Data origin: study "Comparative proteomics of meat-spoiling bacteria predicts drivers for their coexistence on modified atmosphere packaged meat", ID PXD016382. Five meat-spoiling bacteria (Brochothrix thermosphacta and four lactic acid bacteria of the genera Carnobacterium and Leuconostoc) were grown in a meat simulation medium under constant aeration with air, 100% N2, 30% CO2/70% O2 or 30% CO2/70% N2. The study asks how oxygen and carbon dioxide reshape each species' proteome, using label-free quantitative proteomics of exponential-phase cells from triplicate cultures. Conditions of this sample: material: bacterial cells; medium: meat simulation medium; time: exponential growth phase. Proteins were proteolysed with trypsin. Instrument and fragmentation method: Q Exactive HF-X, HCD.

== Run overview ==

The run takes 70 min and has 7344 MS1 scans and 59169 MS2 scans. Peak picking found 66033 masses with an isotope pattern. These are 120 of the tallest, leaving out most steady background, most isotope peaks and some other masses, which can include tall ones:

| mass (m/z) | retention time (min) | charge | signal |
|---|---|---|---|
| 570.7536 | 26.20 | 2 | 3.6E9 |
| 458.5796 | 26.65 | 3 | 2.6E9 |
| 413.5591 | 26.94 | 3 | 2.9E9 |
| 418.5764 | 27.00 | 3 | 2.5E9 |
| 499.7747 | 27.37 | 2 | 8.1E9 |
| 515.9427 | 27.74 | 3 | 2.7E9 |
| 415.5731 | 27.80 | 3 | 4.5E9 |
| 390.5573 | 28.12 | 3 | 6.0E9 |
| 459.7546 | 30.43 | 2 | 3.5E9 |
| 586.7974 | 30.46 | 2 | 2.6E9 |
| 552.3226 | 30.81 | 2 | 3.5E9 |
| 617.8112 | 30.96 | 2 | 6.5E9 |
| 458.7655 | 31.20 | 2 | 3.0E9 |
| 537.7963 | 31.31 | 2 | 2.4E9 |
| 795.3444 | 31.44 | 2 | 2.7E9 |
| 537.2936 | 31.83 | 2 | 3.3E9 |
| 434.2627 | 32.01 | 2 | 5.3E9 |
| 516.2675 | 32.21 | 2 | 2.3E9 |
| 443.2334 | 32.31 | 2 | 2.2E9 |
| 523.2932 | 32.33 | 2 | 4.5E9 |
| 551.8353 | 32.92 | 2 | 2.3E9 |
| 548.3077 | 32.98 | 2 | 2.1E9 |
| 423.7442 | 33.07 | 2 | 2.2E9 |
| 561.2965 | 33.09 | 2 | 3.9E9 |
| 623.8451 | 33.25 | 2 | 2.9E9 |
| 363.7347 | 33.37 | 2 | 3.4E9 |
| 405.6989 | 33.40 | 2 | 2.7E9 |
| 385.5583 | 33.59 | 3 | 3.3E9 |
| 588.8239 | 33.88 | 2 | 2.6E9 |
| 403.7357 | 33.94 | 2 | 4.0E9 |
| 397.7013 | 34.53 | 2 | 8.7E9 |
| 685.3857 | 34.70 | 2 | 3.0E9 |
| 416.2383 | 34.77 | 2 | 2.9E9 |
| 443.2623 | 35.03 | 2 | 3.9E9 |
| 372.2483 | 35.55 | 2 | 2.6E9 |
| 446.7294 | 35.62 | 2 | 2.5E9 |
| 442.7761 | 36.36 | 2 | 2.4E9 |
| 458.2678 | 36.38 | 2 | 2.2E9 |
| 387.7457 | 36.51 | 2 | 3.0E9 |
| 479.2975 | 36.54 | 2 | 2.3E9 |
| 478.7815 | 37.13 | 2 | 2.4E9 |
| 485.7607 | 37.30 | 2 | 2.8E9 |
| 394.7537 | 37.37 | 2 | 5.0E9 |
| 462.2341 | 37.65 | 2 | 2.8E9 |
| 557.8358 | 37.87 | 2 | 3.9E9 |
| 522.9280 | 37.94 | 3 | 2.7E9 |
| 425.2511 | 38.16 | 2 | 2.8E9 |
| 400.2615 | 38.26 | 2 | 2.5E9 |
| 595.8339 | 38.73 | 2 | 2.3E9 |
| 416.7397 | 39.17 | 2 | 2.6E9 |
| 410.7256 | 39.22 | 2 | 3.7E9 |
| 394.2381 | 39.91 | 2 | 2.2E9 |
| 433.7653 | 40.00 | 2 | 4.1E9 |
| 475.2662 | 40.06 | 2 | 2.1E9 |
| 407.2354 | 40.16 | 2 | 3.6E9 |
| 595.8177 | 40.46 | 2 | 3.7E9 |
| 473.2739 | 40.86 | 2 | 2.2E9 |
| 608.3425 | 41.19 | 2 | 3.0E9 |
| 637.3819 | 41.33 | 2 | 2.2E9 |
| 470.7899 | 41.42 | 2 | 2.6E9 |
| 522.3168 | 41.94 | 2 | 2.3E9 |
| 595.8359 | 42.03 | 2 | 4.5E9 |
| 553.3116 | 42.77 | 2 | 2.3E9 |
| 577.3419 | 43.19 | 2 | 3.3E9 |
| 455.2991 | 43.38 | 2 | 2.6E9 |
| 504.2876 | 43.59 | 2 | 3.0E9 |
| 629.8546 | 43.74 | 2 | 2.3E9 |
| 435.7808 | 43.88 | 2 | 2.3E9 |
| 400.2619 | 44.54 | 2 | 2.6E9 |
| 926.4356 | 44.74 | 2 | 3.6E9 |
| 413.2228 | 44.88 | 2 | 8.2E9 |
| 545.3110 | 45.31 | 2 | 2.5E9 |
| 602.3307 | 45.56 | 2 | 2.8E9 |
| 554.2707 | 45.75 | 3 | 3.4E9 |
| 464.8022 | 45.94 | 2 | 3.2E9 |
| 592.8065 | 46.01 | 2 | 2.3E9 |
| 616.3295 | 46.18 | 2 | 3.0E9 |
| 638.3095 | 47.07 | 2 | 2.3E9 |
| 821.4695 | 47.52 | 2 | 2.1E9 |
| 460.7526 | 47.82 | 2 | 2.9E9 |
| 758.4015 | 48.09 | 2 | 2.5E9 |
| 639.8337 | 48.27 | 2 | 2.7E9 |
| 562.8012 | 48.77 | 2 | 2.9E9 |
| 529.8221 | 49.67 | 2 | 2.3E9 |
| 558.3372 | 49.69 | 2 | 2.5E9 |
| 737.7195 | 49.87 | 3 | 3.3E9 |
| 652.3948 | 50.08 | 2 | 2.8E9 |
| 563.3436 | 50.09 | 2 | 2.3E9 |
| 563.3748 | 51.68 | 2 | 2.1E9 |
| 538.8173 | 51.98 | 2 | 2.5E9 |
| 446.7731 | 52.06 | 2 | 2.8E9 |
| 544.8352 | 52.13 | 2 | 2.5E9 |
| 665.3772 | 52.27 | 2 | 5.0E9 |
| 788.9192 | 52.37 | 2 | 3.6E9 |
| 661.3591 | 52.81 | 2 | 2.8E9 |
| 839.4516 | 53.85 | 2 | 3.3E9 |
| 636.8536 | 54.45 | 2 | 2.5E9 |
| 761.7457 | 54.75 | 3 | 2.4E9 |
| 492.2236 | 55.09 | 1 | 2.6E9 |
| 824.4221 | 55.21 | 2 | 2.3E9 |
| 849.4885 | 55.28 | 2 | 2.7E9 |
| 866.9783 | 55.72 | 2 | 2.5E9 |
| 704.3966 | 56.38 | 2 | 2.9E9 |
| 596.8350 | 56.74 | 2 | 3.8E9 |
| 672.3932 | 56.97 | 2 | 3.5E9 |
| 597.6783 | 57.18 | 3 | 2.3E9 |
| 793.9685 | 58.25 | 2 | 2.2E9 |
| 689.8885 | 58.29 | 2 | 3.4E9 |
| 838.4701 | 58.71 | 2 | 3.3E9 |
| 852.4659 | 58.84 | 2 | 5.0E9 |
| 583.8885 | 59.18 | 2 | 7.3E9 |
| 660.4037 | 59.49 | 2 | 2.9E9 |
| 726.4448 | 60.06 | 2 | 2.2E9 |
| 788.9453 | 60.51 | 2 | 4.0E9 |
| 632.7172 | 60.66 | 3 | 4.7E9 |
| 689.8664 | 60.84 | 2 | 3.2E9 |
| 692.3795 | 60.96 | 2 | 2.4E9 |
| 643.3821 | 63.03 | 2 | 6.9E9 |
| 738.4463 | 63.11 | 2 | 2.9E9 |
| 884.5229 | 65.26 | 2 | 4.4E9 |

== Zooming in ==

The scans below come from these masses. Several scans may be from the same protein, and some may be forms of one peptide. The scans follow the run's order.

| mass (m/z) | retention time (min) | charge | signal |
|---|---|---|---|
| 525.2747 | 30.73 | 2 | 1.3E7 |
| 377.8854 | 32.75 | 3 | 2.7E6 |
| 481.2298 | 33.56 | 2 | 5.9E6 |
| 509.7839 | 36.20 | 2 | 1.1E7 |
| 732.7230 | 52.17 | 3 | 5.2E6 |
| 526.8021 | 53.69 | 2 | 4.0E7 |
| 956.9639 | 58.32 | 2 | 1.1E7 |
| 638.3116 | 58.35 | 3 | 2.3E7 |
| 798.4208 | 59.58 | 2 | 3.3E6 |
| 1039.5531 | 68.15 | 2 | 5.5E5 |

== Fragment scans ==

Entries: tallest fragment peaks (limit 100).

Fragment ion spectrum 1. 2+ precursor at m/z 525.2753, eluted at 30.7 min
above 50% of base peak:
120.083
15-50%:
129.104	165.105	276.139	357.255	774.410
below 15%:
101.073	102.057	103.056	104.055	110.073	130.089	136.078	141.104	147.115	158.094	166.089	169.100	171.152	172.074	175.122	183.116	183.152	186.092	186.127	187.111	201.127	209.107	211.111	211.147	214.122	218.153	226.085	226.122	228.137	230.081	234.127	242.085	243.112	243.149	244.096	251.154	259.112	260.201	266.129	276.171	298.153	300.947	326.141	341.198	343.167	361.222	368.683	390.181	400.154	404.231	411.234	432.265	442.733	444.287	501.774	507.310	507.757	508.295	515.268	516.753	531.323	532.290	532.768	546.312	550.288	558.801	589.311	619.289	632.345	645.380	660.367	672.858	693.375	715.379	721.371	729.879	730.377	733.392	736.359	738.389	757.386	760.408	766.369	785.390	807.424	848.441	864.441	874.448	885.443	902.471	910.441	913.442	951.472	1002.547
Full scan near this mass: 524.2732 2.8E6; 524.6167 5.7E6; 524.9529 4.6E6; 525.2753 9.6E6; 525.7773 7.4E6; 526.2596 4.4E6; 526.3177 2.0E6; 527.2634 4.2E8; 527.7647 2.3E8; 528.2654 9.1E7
Assignments:
y_1 +K: 147.115
y_2 +I: 260.201
y_3 +P: 357.255
y_4 +S: 444.287
y_5 +S: 531.323
y_6 +E: 660.367
y_7 +N: 774.410
y_8 +Q: 902.471
b_2 +FQ: 276.139
b_3 +N: 390.181
y_1-H2O: 129.104
y_1-NH3: 130.089
y_7-NH3: 757.386
y_8-NH3: 885.443
y_8-H2O^2+: 442.733
b_2-NH3: 259.112
PI-CO internal: 183.152
PI internal: 211.147
QN internal: 243.112
imm Q: 101.073
imm E: 102.057
imm F: 120.083
Leading candidate: FQNESSPIK (confidence 99%)
Protein: Amino acid ABC transporter substrate-binding protein (tcyK, A0A1D2LNT2)
Likely interfering peptide: QDNFNASVR, 2+, precursor 525.76. Ions: y_1 175.122, b_2 244.096, y_3 361.222, y_4 432.265, y_6 693.375, y_7 807.424

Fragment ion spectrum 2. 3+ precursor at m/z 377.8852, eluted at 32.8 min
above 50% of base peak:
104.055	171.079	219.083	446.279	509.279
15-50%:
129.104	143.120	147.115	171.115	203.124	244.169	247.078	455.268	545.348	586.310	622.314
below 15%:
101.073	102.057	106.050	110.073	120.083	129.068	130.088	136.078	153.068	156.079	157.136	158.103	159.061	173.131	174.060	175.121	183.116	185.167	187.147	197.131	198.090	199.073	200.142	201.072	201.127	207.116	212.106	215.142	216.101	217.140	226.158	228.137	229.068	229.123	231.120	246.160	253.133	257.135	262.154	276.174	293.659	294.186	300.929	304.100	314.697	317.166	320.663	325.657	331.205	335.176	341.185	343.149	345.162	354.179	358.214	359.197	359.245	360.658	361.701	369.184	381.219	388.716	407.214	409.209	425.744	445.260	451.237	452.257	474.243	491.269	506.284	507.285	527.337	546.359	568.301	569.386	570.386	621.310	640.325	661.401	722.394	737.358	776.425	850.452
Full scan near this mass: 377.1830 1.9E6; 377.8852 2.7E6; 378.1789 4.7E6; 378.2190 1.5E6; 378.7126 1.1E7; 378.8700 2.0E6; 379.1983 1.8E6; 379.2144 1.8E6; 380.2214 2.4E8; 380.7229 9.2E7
Assignments:
y_1 +K: 147.115
y_6: 661.401
y_6^2+: 331.205
y_7 +D: 776.425
y_7^2+: 388.716
y_8^2+ +I: 445.260
y_1-H2O: 129.104
y_1-NH3: 130.088
a_1: 102.057
a_2: 215.142
Leading candidate: EIIDDGTLKK (confidence 90%)
Protein: Amino acid ABC transporter substrate-binding protein (tcyK, A0A1D2LNT2)
Likely interfering peptide: DMGASFK, 2+, precursor 378.18. Ions: b_2 247.078, y_2 294.186, b_3 304.100, y_3 381.219, y_4 452.257, y_5 509.279, y_6 640.325

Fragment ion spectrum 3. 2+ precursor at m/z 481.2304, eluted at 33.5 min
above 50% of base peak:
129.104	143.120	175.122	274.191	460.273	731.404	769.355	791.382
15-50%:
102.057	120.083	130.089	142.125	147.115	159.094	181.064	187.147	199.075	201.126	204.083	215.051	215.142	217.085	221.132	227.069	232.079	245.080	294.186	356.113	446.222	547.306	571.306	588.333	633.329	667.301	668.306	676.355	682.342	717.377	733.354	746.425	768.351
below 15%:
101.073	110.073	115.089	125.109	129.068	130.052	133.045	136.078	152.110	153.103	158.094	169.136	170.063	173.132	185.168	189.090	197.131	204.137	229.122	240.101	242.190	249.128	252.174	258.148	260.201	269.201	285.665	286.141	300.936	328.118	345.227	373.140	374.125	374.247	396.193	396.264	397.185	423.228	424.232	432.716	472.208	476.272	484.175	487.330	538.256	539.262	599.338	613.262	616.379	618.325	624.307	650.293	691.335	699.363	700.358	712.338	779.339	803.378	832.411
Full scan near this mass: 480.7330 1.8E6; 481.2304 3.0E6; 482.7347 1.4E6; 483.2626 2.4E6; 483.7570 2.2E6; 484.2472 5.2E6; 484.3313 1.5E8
Assignments:
y_1 +R: 175.122
y_2 +V: 274.191
y_3 +W: 460.273
y_4 +Q: 588.333
y_5 +E: 717.377
y_6 +D: 832.411
b_2 +ED: 245.080
b_3 +E: 374.125
y_1-NH3: 158.094
y_4-NH3: 571.306
y_5-H2O: 699.363
y_5-NH3: 700.358
b_2-H2O: 227.069
b_3-H2O: 356.113
b_4-H2O: 484.175
a_1: 102.057
a_2: 217.085
DEQ internal: 373.140
imm Q: 101.073
imm W: 159.094
Leading candidate: EDEQWVR (confidence 99%)
Protein: Cof-type HAD-IIB family hydrolase (CNY62_08400, A0A1D2LX28)

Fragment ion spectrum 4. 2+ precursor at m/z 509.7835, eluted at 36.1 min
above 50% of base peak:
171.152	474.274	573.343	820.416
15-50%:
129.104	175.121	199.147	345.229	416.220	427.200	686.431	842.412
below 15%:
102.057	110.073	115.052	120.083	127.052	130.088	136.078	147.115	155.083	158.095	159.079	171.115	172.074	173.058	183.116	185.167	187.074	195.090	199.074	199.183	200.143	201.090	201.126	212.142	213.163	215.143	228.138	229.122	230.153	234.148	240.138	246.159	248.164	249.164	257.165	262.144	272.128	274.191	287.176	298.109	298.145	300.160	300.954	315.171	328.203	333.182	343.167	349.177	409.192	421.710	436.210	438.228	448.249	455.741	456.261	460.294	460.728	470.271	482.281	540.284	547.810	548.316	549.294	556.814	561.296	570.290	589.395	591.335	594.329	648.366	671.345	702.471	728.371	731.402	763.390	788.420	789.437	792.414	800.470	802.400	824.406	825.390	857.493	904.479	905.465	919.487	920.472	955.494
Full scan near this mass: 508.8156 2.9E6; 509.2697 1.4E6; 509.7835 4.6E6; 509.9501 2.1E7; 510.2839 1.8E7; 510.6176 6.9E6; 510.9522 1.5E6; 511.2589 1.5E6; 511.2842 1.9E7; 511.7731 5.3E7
Assignments:
y_1 +K: 147.115
y_2 +S: 234.148
y_3 +D: 349.177
y_4 +S: 436.210
y_5 +L: 549.294
y_6 +V: 648.366
y_7 +D: 763.390
y_8 +G: 820.416
y_9 +V: 919.487
b_2 +VV: 199.147
b_5 +GDV: 470.271
y_1-H2O: 129.104
y_1-NH3: 130.088
y_8-H2O: 802.400
a_2: 171.152
VGD internal: 272.128
Leading candidate: VVGDVLSDSK (confidence 99%)
Protein: Amino acid ABC transporter substrate-binding protein (tcyK, A0A1D2LNT2)

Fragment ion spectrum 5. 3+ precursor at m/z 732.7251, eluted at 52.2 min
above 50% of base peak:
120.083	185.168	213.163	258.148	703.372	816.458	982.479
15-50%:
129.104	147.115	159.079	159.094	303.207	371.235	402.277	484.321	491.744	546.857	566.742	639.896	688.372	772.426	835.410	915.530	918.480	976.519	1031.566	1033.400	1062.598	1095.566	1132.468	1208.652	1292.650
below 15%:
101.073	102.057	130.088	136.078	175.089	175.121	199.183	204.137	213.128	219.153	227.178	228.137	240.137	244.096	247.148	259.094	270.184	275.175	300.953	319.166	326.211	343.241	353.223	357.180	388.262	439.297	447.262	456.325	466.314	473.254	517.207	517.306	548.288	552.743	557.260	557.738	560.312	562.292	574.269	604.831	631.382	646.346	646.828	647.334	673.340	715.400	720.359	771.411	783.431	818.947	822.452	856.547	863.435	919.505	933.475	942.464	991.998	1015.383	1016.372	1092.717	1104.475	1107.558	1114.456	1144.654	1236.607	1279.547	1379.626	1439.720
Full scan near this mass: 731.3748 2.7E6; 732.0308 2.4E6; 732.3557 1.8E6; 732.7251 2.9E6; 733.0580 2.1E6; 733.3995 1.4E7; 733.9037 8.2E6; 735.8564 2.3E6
Assignments:
y_1 +K: 147.115
y_2 +G: 204.137
y_3 +D: 319.166
y_4 +K: 447.262
y_5 +D: 562.292
y_7 +FI: 822.452
y_8 +C[Carbamidomethyl]: 982.479
y_8^2+: 491.744
y_11 +PNV: 1292.650
y_11^2+: 646.828
y_12 +F: 1439.720
y_12^2+: 720.359
y_15^2+ +GTQ: 863.435
y_17^2+ +GT: 942.464
y_18^2+ +V: 991.998
b_2 +VI: 213.163
y_1-H2O: 129.104
y_1-NH3: 130.088
a_2: 185.168
VGT-H2O internal: 240.137
VGT internal: 258.148
IVG internal: 270.184
IVGT internal: 371.235
imm Q: 101.073
imm F: 120.083
y_11^2+ isotope: 647.334
Leading candidate: VIVGTGTQFPNVC[Carbamidomethyl]FIDKDGK via the M+1 peak (confidence 99%)
Protein: Amino acid ABC transporter substrate-binding protein (tcyK, A0A1D2LNT2)

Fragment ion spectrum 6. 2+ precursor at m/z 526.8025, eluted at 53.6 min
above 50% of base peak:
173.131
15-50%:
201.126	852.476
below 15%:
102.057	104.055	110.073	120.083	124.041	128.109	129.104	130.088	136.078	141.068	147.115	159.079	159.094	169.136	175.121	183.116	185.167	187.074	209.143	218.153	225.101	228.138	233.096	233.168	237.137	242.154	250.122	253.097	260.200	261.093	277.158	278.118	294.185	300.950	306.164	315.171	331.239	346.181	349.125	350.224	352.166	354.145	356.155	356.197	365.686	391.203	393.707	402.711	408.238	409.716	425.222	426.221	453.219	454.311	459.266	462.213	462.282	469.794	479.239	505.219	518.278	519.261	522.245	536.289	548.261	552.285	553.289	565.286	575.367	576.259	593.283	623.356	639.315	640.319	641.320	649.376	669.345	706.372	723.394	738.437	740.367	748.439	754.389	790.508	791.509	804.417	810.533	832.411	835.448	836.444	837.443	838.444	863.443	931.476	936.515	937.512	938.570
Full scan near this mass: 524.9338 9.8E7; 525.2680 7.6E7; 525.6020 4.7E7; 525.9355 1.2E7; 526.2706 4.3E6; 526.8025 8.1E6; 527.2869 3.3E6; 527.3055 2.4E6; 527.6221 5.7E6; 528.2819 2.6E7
Assignments:
y_1 +K: 147.115
y_2 +L: 260.200
y_3 +A: 331.239
y_4 +M: 462.282
y_5 +L: 575.367
y_6 +Y: 738.437
y_7 +N: 852.476
b_2 +SL: 201.126
b_3 +N: 315.171
y_1-H2O: 129.104
y_1-NH3: 130.088
y_7-NH3: 835.448
b_2-H2O: 183.116
a_2: 173.131
LN internal: 228.138
NY-CO internal: 250.122
YL internal: 277.158
NY internal: 278.118
LNY internal: 391.203
YLMA internal: 479.239
NYLM internal: 522.245
imm M: 104.055
imm Y: 136.078
Leading candidate: SLNYLMALK (confidence 99%)
Protein: Cof-type HAD-IIB family hydrolase (CNY62_08400, A0A1D2LX28)

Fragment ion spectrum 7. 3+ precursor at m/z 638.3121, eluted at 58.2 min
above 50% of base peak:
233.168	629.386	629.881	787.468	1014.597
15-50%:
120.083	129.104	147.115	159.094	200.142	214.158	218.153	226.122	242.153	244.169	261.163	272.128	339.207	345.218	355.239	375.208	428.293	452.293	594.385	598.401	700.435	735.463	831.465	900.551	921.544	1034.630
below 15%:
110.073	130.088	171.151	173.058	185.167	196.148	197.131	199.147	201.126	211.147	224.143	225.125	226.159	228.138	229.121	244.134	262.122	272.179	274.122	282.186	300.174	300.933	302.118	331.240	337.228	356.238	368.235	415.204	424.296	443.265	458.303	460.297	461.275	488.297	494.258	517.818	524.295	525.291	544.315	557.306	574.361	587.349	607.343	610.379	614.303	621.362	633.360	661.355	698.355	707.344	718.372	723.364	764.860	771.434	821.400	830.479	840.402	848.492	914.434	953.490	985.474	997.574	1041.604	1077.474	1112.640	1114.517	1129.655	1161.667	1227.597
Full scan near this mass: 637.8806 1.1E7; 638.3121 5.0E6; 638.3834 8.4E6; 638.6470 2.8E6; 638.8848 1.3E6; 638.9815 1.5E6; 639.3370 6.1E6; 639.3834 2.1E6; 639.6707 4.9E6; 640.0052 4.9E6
Assignments:
y_1 +K: 147.115
y_2 +A: 218.153
y_3 +I: 331.240
y_6 +HDD: 698.355
y_8 +SE: 914.434
y_9 +A: 985.474
y_10 +E: 1114.517
y_11 +I: 1227.597
y_11^2+: 614.303
y_12^2+ +W: 707.344
y_13^2+ +D: 764.860
y_14^2+ +I: 821.400
b_2 +DG: 173.058
b_3 +V: 272.128
y_1-H2O: 129.104
y_1-NH3: 130.088
y_2-H2O: 200.142
y_2-NH3: 201.126
a_3: 244.134
imm H: 110.073
imm W: 159.094
Leading candidate: DGVIDWIEASEHDDIAK (confidence 99%)
Protein: Cof-type HAD-IIB family hydrolase (CNY62_08400, A0A1D2LX28)
Likely interfering peptide: LFNLSLEITPK, 2+, precursor 637.88. Ions: y_2 244.169, b_2 261.163, y_3 345.218, b_3 375.208, y_4 458.303, b_4 488.297, y_5 587.349, y_6 700.435, y_7 787.468, y_8 900.551, y_9 1014.597, y_10 1161.667

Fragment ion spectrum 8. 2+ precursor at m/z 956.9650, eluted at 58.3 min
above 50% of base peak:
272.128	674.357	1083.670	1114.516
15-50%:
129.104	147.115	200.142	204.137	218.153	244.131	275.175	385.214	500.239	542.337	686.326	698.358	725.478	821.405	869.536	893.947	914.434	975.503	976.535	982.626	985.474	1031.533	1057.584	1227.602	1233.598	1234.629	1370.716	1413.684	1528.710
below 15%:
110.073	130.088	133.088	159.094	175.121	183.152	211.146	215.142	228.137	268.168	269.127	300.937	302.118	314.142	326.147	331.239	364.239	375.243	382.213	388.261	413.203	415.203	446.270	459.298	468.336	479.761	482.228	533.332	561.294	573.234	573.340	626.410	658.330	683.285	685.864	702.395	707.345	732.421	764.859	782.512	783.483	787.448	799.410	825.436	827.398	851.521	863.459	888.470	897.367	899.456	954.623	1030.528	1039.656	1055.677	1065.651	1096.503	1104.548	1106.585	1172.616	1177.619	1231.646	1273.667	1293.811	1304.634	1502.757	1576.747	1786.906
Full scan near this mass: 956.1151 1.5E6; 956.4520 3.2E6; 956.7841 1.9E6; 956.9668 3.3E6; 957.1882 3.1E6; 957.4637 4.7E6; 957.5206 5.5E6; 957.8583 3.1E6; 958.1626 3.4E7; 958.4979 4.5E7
Same neutral mass as scan 7, in a different charge state and at about the same time. Recurring here: scan 7's y_6, y_8, y_9, y_10, y_11, y_12^2+, y_13^2+ and y_14^2+.
Assignments:
y_1 +K: 147.115
y_2 +A: 218.153
y_3 +I: 331.239
y_4 +D: 446.270
y_5 +D: 561.294
y_6 +H: 698.358
y_7 +E: 827.398
y_8 +S: 914.434
y_9 +A: 985.474
y_10 +E: 1114.516
y_11 +I: 1227.602
y_12 +W: 1413.684
y_12^2+: 707.345
y_13 +D: 1528.710
y_13^2+: 764.859
y_14^2+ +I: 821.405
y_16^2+ +GV: 899.456
b_3 +DGV: 272.128
b_4 +I: 385.214
b_5 +D: 500.239
b_6 +W: 686.326
b_7 +I: 799.410
y_1-H2O: 129.104
y_1-NH3: 130.088
y_2-H2O: 200.142
y_10-H2O: 1096.503
b_5-H2O: 482.228
a_3: 244.131
a_6: 658.330
IDW internal: 415.203
imm H: 110.073
imm W: 159.094
Leading candidate: DGVIDWIEASEHDDIAK (confidence 99%)
Protein: Cof-type HAD-IIB family hydrolase (CNY62_08400, A0A1D2LX28)

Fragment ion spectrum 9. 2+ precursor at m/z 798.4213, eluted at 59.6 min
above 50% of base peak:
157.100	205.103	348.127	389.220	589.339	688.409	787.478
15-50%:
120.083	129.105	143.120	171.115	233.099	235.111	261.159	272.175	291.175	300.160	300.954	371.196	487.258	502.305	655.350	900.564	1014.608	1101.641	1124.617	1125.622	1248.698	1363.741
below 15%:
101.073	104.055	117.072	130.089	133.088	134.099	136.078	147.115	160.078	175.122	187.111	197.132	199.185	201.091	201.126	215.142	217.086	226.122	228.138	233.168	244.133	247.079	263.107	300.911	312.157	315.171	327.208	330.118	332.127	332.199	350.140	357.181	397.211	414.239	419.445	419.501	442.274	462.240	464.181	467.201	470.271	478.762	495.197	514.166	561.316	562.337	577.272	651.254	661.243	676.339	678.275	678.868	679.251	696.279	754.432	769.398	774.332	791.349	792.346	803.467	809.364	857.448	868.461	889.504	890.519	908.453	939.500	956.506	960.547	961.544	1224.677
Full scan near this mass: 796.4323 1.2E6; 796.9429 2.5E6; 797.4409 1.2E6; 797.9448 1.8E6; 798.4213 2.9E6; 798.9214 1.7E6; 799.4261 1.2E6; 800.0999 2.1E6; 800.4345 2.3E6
Assignments:
y_1 +K: 147.115
y_2 +N: 261.159
y_3 +A: 332.199
y_4 +G: 389.220
y_5 +L: 502.305
y_6 +S: 589.339
y_7 +V: 688.409
y_8 +V: 787.478
y_9 +L: 900.564
y_10 +N: 1014.608
y_11 +S: 1101.641
y_13 +DF: 1363.741
b_2 +TM: 233.099
b_3 +D: 348.127
b_4 +F: 495.197
b_6 +SN: 696.279
b_7 +L: 809.364
y_1-H2O: 129.105
y_1-NH3: 130.089
y_2-NH3: 244.133
y_3-NH3: 315.171
y_9-NH3^2+: 442.274
b_3-H2O: 330.118
b_6-NH3: 679.251
b_7-H2O: 791.349
a_2: 205.103
a_4: 467.201
LG-CO internal: 143.120
LG internal: 171.115
VS internal: 187.111
SL internal: 201.126
FS internal: 235.111
MD internal: 247.079
DF internal: 263.107
NLV internal: 327.208
DFS-H2O internal: 332.127
DFS internal: 350.140
SNLV internal: 414.239
FSNL internal: 462.240
DFSN internal: 464.181
imm M: 104.055
imm F: 120.083
Leading candidate: TMDFSNLVVSLGANK (confidence 99%)
Protein: Amino acid ABC transporter substrate-binding protein (tcyK, A0A1D2LNT2)
Likely interfering peptide: VQSSVLNEVITDAVAVNPAPQDK, 3+, precursor 798.77. Ions: b_2 228.138, y_4 487.258, y_6 655.350, y_7 769.398, b_8 857.448, y_8 868.461, y_9 939.500

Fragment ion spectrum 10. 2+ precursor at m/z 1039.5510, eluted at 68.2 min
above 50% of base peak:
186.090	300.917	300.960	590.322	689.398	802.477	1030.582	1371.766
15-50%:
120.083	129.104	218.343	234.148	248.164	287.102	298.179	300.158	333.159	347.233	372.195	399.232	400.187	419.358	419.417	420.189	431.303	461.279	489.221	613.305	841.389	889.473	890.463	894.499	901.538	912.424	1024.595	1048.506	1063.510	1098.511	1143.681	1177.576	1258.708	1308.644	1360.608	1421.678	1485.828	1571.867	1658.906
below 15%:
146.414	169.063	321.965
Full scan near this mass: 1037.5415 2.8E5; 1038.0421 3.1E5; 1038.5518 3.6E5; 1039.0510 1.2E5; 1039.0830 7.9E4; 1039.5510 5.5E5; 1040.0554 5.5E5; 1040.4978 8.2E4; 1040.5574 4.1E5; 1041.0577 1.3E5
Assignments:
y_2 +SK: 234.148
y_3 +I: 347.233
y_4 +N: 461.279
y_5 +E: 590.322
y_6 +V: 689.398
y_7 +I: 802.477
y_8 +V: 901.538
y_9 +E: 1030.582
y_10 +I: 1143.681
y_12 +NN: 1371.766
y_14 +SL: 1571.867
y_15 +S: 1658.906
b_2 +AN: 186.090
b_3 +F: 333.159
b_4 +S: 420.189
b_10: 1048.506
b_11 +E: 1177.576
y_1-H2O: 129.104
b_2-NH3: 169.063
b_5-H2O: 489.221
imm F: 120.083
Leading candidate: ANFSSSLNNIEVIVENISK (confidence 99%)
Protein: Cof-type HAD-IIB family hydrolase (CNY62_08400, A0A1D2LX28)

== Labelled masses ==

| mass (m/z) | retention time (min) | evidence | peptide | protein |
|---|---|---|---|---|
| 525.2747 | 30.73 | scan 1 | FQNESSPIK | tcyK |
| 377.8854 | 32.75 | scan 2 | EIIDDGTLKK | tcyK |
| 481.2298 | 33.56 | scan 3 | EDEQWVR | Cof-type HAD-IIB family hydrolase (A0A1D2LX28) |
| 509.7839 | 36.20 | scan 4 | VVGDVLSDSK | tcyK |
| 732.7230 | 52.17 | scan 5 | VIVGTGTQFPNVC[Carbamidomethyl]FIDKDGK via the M+1 peak | tcyK |
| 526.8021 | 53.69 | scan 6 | SLNYLMALK | Cof-type HAD-IIB family hydrolase (A0A1D2LX28) |
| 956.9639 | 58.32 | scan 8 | DGVIDWIEASEHDDIAK | Cof-type HAD-IIB family hydrolase (A0A1D2LX28) |
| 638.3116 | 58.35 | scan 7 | DGVIDWIEASEHDDIAK | Cof-type HAD-IIB family hydrolase (A0A1D2LX28) |
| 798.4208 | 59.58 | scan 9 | TMDFSNLVVSLGANK | tcyK |
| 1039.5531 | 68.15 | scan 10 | ANFSSSLNNIEVIVENISK | Cof-type HAD-IIB family hydrolase (A0A1D2LX28) |

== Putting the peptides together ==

- Scans 1, 2, 4, 5 and 9: 5 peptides of Amino acid ABC transporter substrate-binding protein (tcyK, A0A1D2LNT2). These scans cover residues 36-55, 80-94, 202-210, 213-222 and 244-253 of its 270 residues.
- Scans 3, 6, 7, 8 and 10: 4 peptides of Cof-type HAD-IIB family hydrolase (CNY62_08400, A0A1D2LX28). These scans cover residues 28-36, 119-125, 150-166 and 194-212 of its 285 residues.